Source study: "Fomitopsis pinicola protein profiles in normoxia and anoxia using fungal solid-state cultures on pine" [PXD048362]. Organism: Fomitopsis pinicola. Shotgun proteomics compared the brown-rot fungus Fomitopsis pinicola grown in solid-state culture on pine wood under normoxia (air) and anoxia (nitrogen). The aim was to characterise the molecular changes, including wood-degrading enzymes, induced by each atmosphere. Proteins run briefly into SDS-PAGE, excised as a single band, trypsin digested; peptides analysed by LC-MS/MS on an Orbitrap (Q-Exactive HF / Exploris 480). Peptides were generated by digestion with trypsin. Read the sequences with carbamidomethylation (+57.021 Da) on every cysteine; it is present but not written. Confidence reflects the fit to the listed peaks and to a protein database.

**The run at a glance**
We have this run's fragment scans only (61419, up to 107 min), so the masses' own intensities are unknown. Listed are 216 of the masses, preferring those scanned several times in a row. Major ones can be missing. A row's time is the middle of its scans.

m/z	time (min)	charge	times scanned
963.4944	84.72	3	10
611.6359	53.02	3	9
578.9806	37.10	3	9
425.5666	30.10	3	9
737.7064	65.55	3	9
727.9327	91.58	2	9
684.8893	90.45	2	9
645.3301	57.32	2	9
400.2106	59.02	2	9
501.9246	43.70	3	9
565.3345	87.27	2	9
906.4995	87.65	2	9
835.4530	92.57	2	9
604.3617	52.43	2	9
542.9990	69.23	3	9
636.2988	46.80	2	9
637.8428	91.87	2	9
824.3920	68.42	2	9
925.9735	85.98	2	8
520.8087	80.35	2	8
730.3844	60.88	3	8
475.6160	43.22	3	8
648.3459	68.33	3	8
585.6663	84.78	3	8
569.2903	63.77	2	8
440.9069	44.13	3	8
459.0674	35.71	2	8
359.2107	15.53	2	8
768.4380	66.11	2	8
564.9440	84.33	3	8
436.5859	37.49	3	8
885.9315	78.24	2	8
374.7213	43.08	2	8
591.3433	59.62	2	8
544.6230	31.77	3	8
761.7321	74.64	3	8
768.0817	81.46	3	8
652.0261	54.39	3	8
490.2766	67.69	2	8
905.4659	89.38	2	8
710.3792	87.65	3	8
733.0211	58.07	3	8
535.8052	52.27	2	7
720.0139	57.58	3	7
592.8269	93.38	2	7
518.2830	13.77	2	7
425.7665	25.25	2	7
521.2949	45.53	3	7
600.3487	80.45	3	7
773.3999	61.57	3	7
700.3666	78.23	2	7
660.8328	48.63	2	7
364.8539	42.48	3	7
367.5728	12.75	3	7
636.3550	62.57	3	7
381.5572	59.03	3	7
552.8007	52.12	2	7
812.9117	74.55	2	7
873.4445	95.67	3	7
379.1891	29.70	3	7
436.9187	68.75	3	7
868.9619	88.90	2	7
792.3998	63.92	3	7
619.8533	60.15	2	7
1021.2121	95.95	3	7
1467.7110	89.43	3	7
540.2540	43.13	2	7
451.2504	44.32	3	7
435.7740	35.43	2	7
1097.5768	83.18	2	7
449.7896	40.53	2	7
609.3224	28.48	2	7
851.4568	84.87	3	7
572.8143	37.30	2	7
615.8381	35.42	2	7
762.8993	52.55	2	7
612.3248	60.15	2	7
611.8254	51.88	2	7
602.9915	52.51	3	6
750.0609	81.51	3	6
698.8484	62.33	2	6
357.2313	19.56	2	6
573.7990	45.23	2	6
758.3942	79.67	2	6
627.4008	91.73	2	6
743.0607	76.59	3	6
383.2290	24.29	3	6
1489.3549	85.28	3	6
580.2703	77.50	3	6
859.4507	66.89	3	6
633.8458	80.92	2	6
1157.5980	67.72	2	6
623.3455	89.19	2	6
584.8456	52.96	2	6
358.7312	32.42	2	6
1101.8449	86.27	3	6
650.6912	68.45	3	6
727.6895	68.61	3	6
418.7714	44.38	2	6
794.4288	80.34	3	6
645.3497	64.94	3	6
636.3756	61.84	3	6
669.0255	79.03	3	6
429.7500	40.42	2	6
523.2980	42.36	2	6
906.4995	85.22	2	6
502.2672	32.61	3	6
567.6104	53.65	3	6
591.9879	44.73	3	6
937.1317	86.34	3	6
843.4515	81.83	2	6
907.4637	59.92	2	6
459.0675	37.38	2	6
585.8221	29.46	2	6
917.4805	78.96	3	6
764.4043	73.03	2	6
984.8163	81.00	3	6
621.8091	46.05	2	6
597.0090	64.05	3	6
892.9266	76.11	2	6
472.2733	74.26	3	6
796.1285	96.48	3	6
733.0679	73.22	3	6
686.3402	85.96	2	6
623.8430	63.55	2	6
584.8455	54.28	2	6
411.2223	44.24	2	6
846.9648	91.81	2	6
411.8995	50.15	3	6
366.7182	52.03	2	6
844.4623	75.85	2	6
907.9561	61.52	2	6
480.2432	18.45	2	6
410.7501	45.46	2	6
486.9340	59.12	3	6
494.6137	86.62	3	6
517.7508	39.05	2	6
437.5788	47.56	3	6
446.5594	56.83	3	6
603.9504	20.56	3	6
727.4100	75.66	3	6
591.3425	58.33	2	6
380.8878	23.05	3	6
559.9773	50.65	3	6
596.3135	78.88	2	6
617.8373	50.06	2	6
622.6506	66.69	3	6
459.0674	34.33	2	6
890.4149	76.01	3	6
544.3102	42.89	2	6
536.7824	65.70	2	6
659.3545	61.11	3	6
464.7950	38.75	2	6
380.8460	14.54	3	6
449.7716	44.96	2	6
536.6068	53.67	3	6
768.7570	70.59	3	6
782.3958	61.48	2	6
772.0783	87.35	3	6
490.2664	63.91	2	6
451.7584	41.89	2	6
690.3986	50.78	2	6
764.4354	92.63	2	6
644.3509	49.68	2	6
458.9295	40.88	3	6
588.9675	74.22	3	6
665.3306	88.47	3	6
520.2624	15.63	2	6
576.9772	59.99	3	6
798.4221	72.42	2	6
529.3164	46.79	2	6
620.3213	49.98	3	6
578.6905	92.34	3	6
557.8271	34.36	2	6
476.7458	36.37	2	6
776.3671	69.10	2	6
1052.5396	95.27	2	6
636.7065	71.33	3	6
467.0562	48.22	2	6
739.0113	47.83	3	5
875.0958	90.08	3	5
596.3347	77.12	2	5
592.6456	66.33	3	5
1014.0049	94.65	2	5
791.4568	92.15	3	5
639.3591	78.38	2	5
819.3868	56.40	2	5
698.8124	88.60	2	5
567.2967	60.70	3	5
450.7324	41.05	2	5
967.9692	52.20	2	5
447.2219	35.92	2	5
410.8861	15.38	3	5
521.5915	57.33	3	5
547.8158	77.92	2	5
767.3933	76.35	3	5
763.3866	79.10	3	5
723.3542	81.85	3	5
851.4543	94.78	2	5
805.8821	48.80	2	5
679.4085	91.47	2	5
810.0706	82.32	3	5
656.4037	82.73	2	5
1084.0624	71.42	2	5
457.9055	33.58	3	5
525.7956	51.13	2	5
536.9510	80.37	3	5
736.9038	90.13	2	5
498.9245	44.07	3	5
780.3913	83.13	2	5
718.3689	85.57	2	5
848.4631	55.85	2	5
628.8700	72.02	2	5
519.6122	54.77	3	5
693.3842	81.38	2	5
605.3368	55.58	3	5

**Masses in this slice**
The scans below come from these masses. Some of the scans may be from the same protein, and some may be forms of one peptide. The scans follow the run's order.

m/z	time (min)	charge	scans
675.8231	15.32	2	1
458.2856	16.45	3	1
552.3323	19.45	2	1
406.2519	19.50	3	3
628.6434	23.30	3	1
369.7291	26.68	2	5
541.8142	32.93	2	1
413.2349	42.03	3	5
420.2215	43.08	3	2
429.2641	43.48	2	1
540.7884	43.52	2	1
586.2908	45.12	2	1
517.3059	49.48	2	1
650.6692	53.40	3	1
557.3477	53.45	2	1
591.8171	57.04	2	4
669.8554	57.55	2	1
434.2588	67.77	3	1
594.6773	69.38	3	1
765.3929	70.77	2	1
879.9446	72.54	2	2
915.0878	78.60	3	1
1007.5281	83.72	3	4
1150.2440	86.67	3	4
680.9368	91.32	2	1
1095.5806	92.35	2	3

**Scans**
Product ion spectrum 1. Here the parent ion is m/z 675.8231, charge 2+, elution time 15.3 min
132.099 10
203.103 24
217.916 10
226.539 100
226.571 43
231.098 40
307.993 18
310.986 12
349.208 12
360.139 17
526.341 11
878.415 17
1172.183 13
Explained peaks: 203.103 a2; 231.098 b2; 349.208 y3; 360.139 b3; 878.415 y8
Match: TEELDQQSATTK
Reliability: 0.90
Source protein: F-box domain-containing protein (FOMPIDRAFT_1121070, S8E7W8, Fomitopsis schrenkii)

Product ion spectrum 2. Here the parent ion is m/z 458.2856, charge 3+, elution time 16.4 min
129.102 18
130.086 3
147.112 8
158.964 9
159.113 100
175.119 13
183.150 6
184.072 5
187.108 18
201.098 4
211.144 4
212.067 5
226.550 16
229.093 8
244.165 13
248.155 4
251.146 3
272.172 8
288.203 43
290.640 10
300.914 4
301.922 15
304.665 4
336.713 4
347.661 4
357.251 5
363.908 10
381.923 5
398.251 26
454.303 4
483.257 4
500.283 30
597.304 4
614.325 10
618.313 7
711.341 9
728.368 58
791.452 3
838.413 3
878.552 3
Explained peaks: 129.102 y1-18; 130.086 y1-17; 147.112 y1; 244.165 y2; 248.155 b5(2+); 357.251 y3; 398.251 b4; 454.303 y4; 791.452 b8; 878.552 y8
Match: RIAGPPQAKPIPK
Reliability: 0.99
Source protein: Uncharacterized protein (FOMPIDRAFT_1026592, S8DQ12, Fomitopsis schrenkii)

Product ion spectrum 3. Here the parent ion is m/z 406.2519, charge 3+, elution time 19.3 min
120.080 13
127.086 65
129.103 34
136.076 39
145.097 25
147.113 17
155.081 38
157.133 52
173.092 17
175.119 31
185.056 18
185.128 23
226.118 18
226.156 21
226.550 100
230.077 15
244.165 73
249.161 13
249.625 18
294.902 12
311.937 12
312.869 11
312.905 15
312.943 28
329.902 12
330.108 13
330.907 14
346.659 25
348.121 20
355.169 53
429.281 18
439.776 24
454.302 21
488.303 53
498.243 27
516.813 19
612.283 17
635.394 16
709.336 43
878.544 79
Compared with scan 2, the neutral mass is about 156.10 Da lighter. The peaks in common include scan 2's y1, y2, y4 and y8.
Explained peaks: 129.103 y1-18; 147.113 y1; 157.133 a2; 185.128 b2; 226.118 internal-AGP; 226.156 y2-18; 244.165 y2; 439.776 y8(2+); 454.302 y4; 488.303 y9(2+); 516.813 y10(2+); 878.544 y8
Match: IAGPPQAKPIPK
Reliability: 0.99
Source protein: Uncharacterized protein (FOMPIDRAFT_1026592, S8DQ12, Fomitopsis schrenkii)

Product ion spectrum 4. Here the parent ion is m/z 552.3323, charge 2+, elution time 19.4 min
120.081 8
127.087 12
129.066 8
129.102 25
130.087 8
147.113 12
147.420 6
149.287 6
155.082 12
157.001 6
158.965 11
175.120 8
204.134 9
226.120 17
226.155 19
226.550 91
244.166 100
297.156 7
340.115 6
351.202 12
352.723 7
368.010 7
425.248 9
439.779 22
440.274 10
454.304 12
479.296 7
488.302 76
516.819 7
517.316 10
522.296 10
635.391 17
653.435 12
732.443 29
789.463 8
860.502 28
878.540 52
Relative to scan 3, this peptide measures about 113.08 Da lighter. Recurring here: that scan's y1, y2, y4, y8, y8(2+), y9(2+) and y10(2+).
Explained peaks: 127.087 internal-GP-28; 129.066 b2; 129.102 y1-18; 130.087 y1-17; 147.113 y1; 155.082 internal-GP; 226.120 b3; 226.155 y2-18; 244.166 y2; 297.156 internal-PQA; 439.779 y8(2+); 454.304 y4; 488.302 y9(2+); 516.819 y10(2+); 635.391 internal-PQAKPI; 653.435 y6; 860.502 b9; 878.540 y8
Match: AGPPQAKPIPK
Reliability: 0.99
Source protein: Uncharacterized protein (FOMPIDRAFT_1026592, S8DQ12, Fomitopsis schrenkii)

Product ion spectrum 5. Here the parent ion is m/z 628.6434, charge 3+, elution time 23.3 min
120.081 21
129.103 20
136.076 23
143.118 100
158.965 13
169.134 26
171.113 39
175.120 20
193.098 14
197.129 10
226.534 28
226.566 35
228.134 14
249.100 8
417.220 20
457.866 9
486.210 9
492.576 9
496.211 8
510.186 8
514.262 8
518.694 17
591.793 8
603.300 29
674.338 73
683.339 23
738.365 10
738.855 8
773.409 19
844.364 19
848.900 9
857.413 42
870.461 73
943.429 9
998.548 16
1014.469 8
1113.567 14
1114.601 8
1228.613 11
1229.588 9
Explained peaks: 136.076 Imm-Y; 143.118 a2; 169.134 internal-PV-28; 171.113 b2; 175.120 y1; 197.129 internal-PV; 228.134 b3; 417.220 y3; 486.210 internal-GYQH; 603.300 y4; 674.338 y5; 683.339 y11(2+); 738.365 y12-18(2+); 738.855 y12-17(2+); 773.409 y6; 848.900 y14-17(2+); 857.413 y14(2+); 870.461 y7; 998.548 y8; 1014.469 b9; 1113.567 y9; 1228.613 y10
Match: AVGYQHDDKPVAWNQR
Reliability: 0.99
Source protein: Uncharacterized protein (FOMPIDRAFT_1026592, S8DQ12, Fomitopsis schrenkii)

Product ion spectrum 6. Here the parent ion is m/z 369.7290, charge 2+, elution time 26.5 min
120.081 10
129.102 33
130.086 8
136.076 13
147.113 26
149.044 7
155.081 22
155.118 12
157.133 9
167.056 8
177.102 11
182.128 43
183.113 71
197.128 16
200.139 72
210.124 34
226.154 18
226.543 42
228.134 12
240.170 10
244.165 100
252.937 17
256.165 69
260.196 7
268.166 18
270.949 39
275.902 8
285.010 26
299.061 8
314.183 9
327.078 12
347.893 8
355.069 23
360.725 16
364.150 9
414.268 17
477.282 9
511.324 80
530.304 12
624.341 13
Explained peaks: 129.102 y1-18; 130.086 y1-17; 147.113 y1; 155.081 internal-PG; 197.128 internal-VP; 200.139 a2; 210.124 b2-18; 226.154 y2-18; 228.134 b2; 244.165 y2; 256.165 y5(2+); 268.166 internal-PGL; 360.725 p-18(2+); 414.268 y4; 477.282 b5-18; 511.324 y5
Match: QVPGLPK
Reliability: 0.85
Source protein: Uncharacterized protein (FOMPIDRAFT_1026592, S8DQ12, Fomitopsis schrenkii)

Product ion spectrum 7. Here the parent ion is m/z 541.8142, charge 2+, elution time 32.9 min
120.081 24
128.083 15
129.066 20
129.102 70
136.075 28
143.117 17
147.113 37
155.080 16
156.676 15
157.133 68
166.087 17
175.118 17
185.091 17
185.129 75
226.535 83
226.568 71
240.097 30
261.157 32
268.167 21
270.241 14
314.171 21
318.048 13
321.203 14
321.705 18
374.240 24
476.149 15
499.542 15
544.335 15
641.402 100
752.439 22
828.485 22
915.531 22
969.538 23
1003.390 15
Explained peaks: 129.102 y1-18; 147.113 y1; 155.080 internal-PG; 157.133 a2; 185.129 b2; 261.157 y2; 268.167 internal-PGL; 314.171 b3; 321.203 y6(2+); 374.240 y3; 641.402 y6; 969.538 y9
Match: LAEQPGLLNK
Reliability: 0.99
Source protein: Glycine cleavage system H protein (FOMPIDRAFT_1141306, S8FRS5, Fomitopsis schrenkii)

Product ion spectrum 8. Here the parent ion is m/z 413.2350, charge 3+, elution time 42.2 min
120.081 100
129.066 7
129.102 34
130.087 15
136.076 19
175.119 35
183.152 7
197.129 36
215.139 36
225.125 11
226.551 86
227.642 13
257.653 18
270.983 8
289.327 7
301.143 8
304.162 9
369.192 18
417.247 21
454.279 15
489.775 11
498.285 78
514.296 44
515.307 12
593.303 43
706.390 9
Explained peaks: no ion series assigned
Match: no confident match

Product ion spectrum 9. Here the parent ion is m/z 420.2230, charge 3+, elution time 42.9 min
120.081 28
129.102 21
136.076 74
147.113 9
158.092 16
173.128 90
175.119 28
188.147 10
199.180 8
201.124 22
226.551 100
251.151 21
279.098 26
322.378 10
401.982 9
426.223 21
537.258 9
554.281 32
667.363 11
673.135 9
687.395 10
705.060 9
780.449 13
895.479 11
Explained peaks: 136.076 Imm-Y; 158.092 y1-17; 173.128 a2; 175.119 y1; 201.124 b2; 279.098 internal-YD; 426.223 y4; 537.258 y5-17; 554.281 y5; 667.363 y6; 780.449 y7; 895.479 y8
Match: TVYDLIQGHGR
Reliability: 0.99
Source protein: Pep3/Vps18/deep orange domain-containing protein (FOMPIDRAFT_1058332, S8EKX3, Fomitopsis schrenkii)

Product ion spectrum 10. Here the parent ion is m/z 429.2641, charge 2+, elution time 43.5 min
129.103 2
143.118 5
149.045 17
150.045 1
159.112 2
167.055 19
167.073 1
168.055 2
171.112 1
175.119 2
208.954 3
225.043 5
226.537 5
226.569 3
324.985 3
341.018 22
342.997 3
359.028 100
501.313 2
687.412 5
Explained peaks: 143.118 a2; 171.112 b2; 175.119 y1; 501.313 y4; 687.412 y6
Match: GLSVNLVR
Reliability: 0.90
Source protein: Mitochondrial carrier (FOMPIDRAFT_1130206, S8FDE7, Fomitopsis schrenkii)

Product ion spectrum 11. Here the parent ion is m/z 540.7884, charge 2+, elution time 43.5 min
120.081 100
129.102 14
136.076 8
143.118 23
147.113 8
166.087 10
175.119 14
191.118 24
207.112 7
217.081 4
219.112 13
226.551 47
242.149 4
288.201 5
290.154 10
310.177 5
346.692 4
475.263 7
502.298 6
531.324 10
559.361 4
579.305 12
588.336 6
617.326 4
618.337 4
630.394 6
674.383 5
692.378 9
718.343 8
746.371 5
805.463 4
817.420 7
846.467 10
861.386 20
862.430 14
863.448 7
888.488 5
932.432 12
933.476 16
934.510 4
Explained peaks: 120.081 Imm-F; 175.119 y1; 191.118 a2; 219.112 b2; 288.201 y2; 559.361 y5; 674.383 y6
Match: FASTDASILR
Reliability: 0.85
Source protein: Post-SET domain-containing protein (DAEQUDRAFT_749097, A0A165TBF9, Daedalea quercina)
Likely also present: FADEDDVLR (2+, m/z 540.25): 502.298 y4; 617.326 y5; 746.371 y6; 932.432 y8

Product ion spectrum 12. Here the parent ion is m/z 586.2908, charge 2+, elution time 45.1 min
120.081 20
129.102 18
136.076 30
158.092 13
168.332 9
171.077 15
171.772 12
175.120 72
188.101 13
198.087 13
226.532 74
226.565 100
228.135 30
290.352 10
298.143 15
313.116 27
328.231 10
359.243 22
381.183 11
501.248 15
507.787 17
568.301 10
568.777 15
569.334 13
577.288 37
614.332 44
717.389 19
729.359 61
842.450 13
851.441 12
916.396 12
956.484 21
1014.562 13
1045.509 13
Explained peaks: 136.076 Imm-Y; 158.092 y1-17; 175.120 y1; 188.101 a2; 198.087 b2-18; 228.135 internal-NL; 313.116 b3-17; 501.248 y3; 577.288 p-18(2+); 614.332 y4; 729.359 y5; 842.450 y6; 956.484 y7
Match: QSNLDLYYR
Reliability: 0.99
Source protein: Pep3/Vps18/deep orange domain-containing protein (FOMPIDRAFT_1058332, S8EKX3, Fomitopsis schrenkii)

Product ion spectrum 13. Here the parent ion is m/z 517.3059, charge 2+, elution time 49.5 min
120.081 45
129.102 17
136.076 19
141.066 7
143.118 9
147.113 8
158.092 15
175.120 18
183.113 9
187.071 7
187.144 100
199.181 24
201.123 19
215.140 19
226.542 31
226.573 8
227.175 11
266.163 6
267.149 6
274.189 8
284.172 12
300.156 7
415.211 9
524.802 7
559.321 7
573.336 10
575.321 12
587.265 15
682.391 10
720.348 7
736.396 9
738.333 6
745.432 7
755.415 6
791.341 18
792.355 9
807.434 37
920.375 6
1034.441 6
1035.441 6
Explained peaks: 136.076 Imm-Y; 158.092 y1-17; 175.120 y1; 199.181 a2; 227.175 b2; 573.336 y5; 736.396 y6; 807.434 y7
Match: LLAYSPTLR
Reliability: 0.99
Source protein: Pkinase-domain-containing protein (FOMPIDRAFT_1136959, S8DNV3, Fomitopsis schrenkii)

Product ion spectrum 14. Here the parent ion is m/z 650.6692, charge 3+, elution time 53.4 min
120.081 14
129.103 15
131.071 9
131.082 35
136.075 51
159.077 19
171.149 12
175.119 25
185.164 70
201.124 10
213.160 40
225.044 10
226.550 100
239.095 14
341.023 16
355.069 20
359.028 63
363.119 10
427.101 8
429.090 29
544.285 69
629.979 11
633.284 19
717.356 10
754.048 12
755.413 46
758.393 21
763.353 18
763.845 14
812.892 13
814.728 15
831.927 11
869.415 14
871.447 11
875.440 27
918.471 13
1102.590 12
Explained peaks: 175.119 y1; 185.164 a2; 213.160 b2; 544.285 y5; 758.393 y7; 763.353 y14(2+); 812.892 y15(2+); 869.415 y16(2+); 871.447 y8
Match: VIIVTGDEDHLVDPANSR
Reliability: 0.90
Source protein: AB hydrolase-1 domain-containing protein (FOMPIDRAFT_1123120, S8E656, Fomitopsis schrenkii)

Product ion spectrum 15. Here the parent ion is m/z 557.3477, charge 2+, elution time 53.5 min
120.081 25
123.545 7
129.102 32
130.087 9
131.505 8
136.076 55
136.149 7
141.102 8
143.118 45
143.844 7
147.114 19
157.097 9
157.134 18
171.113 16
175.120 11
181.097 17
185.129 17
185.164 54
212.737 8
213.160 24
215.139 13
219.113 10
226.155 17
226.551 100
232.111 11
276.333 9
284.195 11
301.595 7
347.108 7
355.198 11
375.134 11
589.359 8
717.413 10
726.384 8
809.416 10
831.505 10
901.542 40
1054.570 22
Explained peaks: 129.102 y1-18; 130.087 y1-17; 147.114 y1; 185.164 a2; 213.160 b2; 284.195 b3; 589.359 y5; 717.413 y6; 901.542 y8
Match: IVALQTELVK
Reliability: 0.99
Source protein: Pep3/Vps18/deep orange domain-containing protein (FOMPIDRAFT_1058332, S8EKX3, Fomitopsis schrenkii)

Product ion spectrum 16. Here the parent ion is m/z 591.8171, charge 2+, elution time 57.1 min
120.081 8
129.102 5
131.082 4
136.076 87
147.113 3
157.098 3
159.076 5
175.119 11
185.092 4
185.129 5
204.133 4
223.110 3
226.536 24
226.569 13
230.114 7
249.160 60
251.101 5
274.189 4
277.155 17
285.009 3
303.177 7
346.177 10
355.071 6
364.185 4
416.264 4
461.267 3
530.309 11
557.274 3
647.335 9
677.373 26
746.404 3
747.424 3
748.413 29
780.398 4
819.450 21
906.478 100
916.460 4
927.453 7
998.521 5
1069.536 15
Explained peaks: 120.081 Imm-F; 131.082 internal-SA-28; 136.076 Imm-Y; 159.076 internal-SA; 175.119 y1; 223.110 internal-YS-28; 230.114 internal-SAA; 249.160 a2; 251.101 internal-YS; 277.155 b2; 303.177 y3; 346.177 b3-18; 364.185 b3; 416.264 y4; 530.309 y5; 677.373 y6; 748.413 y7; 819.450 y8; 906.478 y9; 1069.536 y10
Match: LYSAAFNLGAR
Reliability: 0.99
Source protein: Uncharacterized protein (FOMPIDRAFT_1026592, S8DQ12, Fomitopsis schrenkii)

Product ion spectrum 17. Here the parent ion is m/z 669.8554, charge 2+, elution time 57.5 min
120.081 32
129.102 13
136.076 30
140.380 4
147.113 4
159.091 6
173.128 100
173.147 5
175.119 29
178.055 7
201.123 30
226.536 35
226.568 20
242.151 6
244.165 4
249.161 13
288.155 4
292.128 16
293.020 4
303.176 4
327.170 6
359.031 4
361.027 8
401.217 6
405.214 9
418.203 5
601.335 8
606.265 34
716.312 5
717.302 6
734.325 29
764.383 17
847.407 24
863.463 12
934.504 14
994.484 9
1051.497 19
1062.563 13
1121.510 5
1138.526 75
Explained peaks: 136.076 Imm-Y; 175.119 y1; 249.161 a2; 401.217 y3; 405.214 b3; 601.335 y5; 863.463 y7; 934.504 y8; 1062.563 y9
Match: YLQAVYSLPER
Reliability: 0.99
Source protein: Pep3/Vps18/deep orange domain-containing protein (FOMPIDRAFT_1058332, S8EKX3, Fomitopsis schrenkii)
Likely also present: TVSGFLQGMQDR (2+, m/z 669.83): 201.123 b2; 288.155 b3; 418.203 y3; 606.265 y5; 734.325 y6; 847.407 y7; 994.484 y8; 1051.497 y9

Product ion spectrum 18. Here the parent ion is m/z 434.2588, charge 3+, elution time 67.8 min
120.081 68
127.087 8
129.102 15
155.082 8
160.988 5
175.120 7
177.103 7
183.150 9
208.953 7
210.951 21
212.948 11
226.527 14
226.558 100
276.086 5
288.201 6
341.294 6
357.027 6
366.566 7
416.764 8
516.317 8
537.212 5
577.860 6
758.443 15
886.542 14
Explained peaks: 120.081 Imm-F; 175.120 y1; 177.103 a2; 288.201 y2; 516.317 y4; 758.443 y6; 886.542 y7
Match: FGPIKELDILR
Reliability: 0.99
Source protein: NTF2-domain-containing protein (DAEQUDRAFT_725909, A0A165QU63, Daedalea quercina)

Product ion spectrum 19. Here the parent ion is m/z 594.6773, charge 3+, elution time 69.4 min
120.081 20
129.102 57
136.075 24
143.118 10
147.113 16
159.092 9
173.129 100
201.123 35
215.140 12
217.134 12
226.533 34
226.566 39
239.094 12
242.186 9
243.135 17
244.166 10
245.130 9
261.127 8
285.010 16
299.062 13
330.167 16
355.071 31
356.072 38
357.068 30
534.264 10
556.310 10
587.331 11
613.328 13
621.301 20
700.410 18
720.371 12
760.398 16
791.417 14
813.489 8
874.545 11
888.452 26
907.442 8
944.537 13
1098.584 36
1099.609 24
Explained peaks: 129.102 y1-18; 147.113 y1; 159.092 Imm-W; 173.129 a2; 201.123 b2; 330.167 b3; 534.264 y5; 621.301 y6; 720.371 y7; 791.417 y8; 888.452 y9; 1098.584 y11
Match: SIEILKPLPAVSGSGWK
Reliability: 0.99
Source protein: Uncharacterized protein (FOMPIDRAFT_1026592, S8DQ12, Fomitopsis schrenkii)

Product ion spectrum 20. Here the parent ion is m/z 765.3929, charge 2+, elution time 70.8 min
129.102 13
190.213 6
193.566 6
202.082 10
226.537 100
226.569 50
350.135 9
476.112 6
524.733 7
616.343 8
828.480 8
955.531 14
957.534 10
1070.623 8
Explained peaks: 202.082 b2; 616.343 y5; 828.480 y7; 957.534 y8; 1070.623 y9
Match: NSEELELVAQEIR
Reliability: 0.90
Source protein: NAD-binding protein (FOMPIDRAFT_62903, S8DNW1, Fomitopsis schrenkii)

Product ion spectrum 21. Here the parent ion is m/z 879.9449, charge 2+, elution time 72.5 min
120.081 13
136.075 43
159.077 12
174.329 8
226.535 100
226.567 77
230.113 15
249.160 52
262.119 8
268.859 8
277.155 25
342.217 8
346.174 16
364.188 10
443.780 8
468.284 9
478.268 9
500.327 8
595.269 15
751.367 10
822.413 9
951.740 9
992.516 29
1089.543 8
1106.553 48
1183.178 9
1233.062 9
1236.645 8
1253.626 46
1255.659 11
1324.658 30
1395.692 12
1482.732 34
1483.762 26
Compared with scan 16, this peptide measures about 576.26 Da heavier. Shared peaks include that scan's b2 and b3. Moved by the same mass: that scan's y1 to 751.367 (y7 here), y4 to 992.516 (y10 here), y5 to 1106.553 (y11 here), y6 to 1253.626 (y12 here), y7 to 1324.658 (y13 here).
Explained peaks: 120.081 Imm-F; 136.075 Imm-Y; 159.077 internal-SA; 230.113 internal-SAA; 249.160 a2; 262.119 internal-FN; 277.155 b2; 346.174 b3-18; 364.188 b3; 595.269 y6; 751.367 y7; 822.413 y8; 992.516 y10; 1089.543 y11-17; 1106.553 y11; 1253.626 y12; 1324.658 y13; 1395.692 y14; 1482.732 y15
Match: LYSAAFNLGARPTGSSF
Reliability: 0.99
Source protein: Uncharacterized protein (FOMPIDRAFT_1026592, S8DQ12, Fomitopsis schrenkii)

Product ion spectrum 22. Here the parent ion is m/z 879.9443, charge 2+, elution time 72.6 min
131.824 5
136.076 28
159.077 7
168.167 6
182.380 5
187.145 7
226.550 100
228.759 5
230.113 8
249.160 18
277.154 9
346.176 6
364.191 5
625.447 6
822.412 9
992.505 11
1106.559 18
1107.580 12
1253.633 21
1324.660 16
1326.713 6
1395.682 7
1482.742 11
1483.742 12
The same precursor as scan 21 and at about the same time. Shared peaks include that scan's b3, y8, y10, y11, y12, y13, y14 and y15.
Explained peaks: 136.076 Imm-Y; 159.077 internal-SA; 230.113 internal-SAA; 249.160 a2; 277.154 b2; 346.176 b3-18; 364.191 b3; 822.412 y8; 992.505 y10; 1106.559 y11; 1253.633 y12; 1324.660 y13; 1395.682 y14; 1482.742 y15; 1483.742 y15+i
Match: LYSAAFNLGARPTGSSF
Reliability: 0.90
Source protein: Uncharacterized protein (FOMPIDRAFT_1026592, S8DQ12, Fomitopsis schrenkii)

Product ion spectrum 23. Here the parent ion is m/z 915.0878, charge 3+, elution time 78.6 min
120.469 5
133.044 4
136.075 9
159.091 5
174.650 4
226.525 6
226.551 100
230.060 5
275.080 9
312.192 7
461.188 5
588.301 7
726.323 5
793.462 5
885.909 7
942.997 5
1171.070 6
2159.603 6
Explained peaks: 133.044 a1; 275.080 b2; 885.909 y16(2+)
Match: CNELDDLIASESVTHDVDNLQAER
Reliability: 0.60
Source protein: Pep3/Vps18/deep orange domain-containing protein (FOMPIDRAFT_1058332, S8EKX3, Fomitopsis schrenkii), if the peptide is right

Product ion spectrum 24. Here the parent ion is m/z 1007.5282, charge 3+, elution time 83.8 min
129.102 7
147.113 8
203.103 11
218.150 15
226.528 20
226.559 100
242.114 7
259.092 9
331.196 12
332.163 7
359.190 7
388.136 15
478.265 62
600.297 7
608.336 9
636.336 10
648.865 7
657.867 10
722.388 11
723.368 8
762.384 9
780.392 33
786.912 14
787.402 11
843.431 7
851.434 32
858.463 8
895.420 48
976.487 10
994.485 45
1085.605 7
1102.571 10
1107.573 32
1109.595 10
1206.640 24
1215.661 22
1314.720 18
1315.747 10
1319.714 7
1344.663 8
Explained peaks: 129.102 y1-18; 147.113 y1; 203.103 b2; 218.150 y2; 242.114 b3-18; 259.092 internal-EE; 331.196 a4; 332.163 internal-PYA; 359.190 b4; 388.136 internal-EEE; 478.265 y4; 608.336 b12(2+); 636.336 y6; 648.865 b13-18(2+); 657.867 b13(2+); 722.388 b14(2+); 723.368 y7; 762.384 y8-18; 780.392 y8; 786.912 b15(2+); 851.434 b16(2+); 895.420 y9; 976.487 y10-18; 994.485 y10; 1102.571 b11; 1107.573 y11; 1206.640 y12; 1215.661 b12; 1314.720 b13; 1319.714 y13
Match: TTGVTENKTGLLVEEEIVLVDGSGTPYAK
Reliability: 0.99
Source protein: Uncharacterized protein (FOMPIDRAFT_1026592, S8DQ12, Fomitopsis schrenkii)

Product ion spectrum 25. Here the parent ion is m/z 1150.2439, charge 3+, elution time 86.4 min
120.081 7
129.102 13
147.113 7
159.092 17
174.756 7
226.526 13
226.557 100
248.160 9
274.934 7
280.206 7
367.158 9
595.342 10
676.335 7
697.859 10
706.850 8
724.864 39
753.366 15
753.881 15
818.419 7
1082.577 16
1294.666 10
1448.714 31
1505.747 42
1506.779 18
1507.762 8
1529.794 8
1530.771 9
Explained peaks: 120.081 Imm-F; 129.102 y1-18; 147.113 y1; 159.092 Imm-W; 248.160 y2; 367.158 internal-PGPN(deam); 595.342 y5; 676.335 y13(2+); 706.850 b14-18(2+); 724.864 y14(2+); 753.366 y15(2+); 1082.577 y10; 1294.666 y12; 1448.714 y14; 1505.747 y15; 1529.794 b15
Match: FTSPVKPGDALETSVWEVGPGPN(deam)GTTEVTFVTK
Reliability: 0.85
Source protein: Uncharacterized protein (FOMPIDRAFT_1026592, S8DQ12, Fomitopsis schrenkii)

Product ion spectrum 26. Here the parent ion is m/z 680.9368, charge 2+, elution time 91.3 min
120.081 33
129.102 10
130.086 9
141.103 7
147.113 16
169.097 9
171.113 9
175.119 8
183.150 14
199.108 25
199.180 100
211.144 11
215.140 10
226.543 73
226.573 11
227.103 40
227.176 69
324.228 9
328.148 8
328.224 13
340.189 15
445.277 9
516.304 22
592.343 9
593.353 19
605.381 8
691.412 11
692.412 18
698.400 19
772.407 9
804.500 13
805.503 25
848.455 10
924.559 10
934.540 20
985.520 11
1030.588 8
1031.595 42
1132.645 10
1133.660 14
Explained peaks: 175.119 y1; 199.180 a2; 227.176 b2; 324.228 b3; 698.400 y6; 924.559 y8
Match: LLPIILPALQNR
Reliability: 0.60
Source protein: F-box domain-containing protein (FOMPIDRAFT_1121070, S8E7W8, Fomitopsis schrenkii), if the peptide is right
Likely also present: LITPEIVFNAIK (2+, m/z 679.41): 147.113 y1; 328.224 b3; 445.277 y4; 592.343 y5; 691.412 y6; 804.500 y7; 1030.588 y9

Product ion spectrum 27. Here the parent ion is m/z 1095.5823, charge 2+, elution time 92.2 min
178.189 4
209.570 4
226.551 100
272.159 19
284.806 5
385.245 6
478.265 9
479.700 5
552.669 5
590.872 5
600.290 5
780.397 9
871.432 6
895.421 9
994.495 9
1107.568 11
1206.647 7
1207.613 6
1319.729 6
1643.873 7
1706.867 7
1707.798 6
Relative to scan 24, the neutral mass is about 830.41 Da lighter. Shared peaks include that scan's y4, y8, y9, y10, y11, y12 and y13. Shifted by that mass: scan 24's b11 to 272.159 (b3 here), b12 to 385.245 (b4 here).
Explained peaks: 272.159 b3; 385.245 b4; 478.265 y4; 780.397 y8; 871.432 b8; 895.421 y9; 994.495 y10; 1107.568 y11; 1206.647 y12; 1319.729 y13; 1706.867 y16
Match: TGLLVEEEIVLVDGSGTPYAK
Reliability: 0.99
Source protein: Uncharacterized protein (FOMPIDRAFT_1026592, S8DQ12, Fomitopsis schrenkii)

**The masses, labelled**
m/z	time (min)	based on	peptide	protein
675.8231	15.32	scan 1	TEELDQQSATTK	F-box domain-containing protein (S8E7W8)
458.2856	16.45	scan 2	RIAGPPQAKPIPK	Uncharacterized protein (S8DQ12)
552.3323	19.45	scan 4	AGPPQAKPIPK	Uncharacterized protein (S8DQ12)
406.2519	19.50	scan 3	IAGPPQAKPIPK	Uncharacterized protein (S8DQ12)
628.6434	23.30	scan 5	AVGYQHDDKPVAWNQR	Uncharacterized protein (S8DQ12)
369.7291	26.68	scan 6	QVPGLPK	Uncharacterized protein (S8DQ12)
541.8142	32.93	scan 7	LAEQPGLLNK	Glycine cleavage system H protein (S8FRS5)
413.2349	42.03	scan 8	unknown	-
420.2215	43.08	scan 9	TVYDLIQGHGR	Pep3/Vps18/deep orange domain-containing protein (S8EKX3)
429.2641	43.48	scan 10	GLSVNLVR	Mitochondrial carrier (S8FDE7)
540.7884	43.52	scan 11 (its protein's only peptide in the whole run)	FASTDASILR	Post-SET domain-containing protein (A0A165TBF9) (rests on one peptide)
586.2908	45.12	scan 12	QSNLDLYYR	Pep3/Vps18/deep orange domain-containing protein (S8EKX3)
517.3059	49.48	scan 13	LLAYSPTLR	Pkinase-domain-containing protein (S8DNV3)
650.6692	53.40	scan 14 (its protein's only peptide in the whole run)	VIIVTGDEDHLVDPANSR	AB hydrolase-1 domain-containing protein (S8E656) (rests on one peptide)
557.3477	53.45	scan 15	IVALQTELVK	Pep3/Vps18/deep orange domain-containing protein (S8EKX3)
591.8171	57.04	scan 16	LYSAAFNLGAR	Uncharacterized protein (S8DQ12)
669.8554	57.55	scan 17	YLQAVYSLPER	Pep3/Vps18/deep orange domain-containing protein (S8EKX3)
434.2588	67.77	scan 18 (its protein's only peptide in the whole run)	FGPIKELDILR	NTF2-domain-containing protein (A0A165QU63) (rests on one peptide)
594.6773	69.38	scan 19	SIEILKPLPAVSGSGWK	Uncharacterized protein (S8DQ12)
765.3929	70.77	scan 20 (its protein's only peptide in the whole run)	NSEELELVAQEIR	NAD-binding protein (S8DNW1) (rests on one peptide)
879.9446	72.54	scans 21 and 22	LYSAAFNLGARPTGSSF	Uncharacterized protein (S8DQ12)
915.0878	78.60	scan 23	CNELDDLIASESVTHDVDNLQAER (uncertain)	Pep3/Vps18/deep orange domain-containing protein (S8EKX3), if the peptide is right
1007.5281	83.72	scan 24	TTGVTENKTGLLVEEEIVLVDGSGTPYAK	Uncharacterized protein (S8DQ12)
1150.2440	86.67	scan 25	FTSPVKPGDALETSVWEVGPGPN(deam)GTTEVTFVTK	Uncharacterized protein (S8DQ12)
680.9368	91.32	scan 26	LLPIILPALQNR (uncertain)	F-box domain-containing protein (S8E7W8), if the peptide is right
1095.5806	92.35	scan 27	TGLLVEEEIVLVDGSGTPYAK	Uncharacterized protein (S8DQ12)

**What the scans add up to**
- Scans 2, 3, 4, 5, 6, 16, 19, 21, 22, 24, 25 and 27: 11 peptides of Uncharacterized protein (FOMPIDRAFT_1026592, S8DQ12, Fomitopsis schrenkii). These scans cover residues 9-24, 81-87, 99-115, 120-165, 168-180 and 258-290 of its 314 residues.
- Scans 9, 12, 15 and 17: 4 peptides of Pep3/Vps18/deep orange domain-containing protein (FOMPIDRAFT_1058332, S8EKX3, Fomitopsis schrenkii). These scans cover residues 206-216, 569-579, 616-624 and 939-948 of its 1087 residues. Scan 23 may belong here too.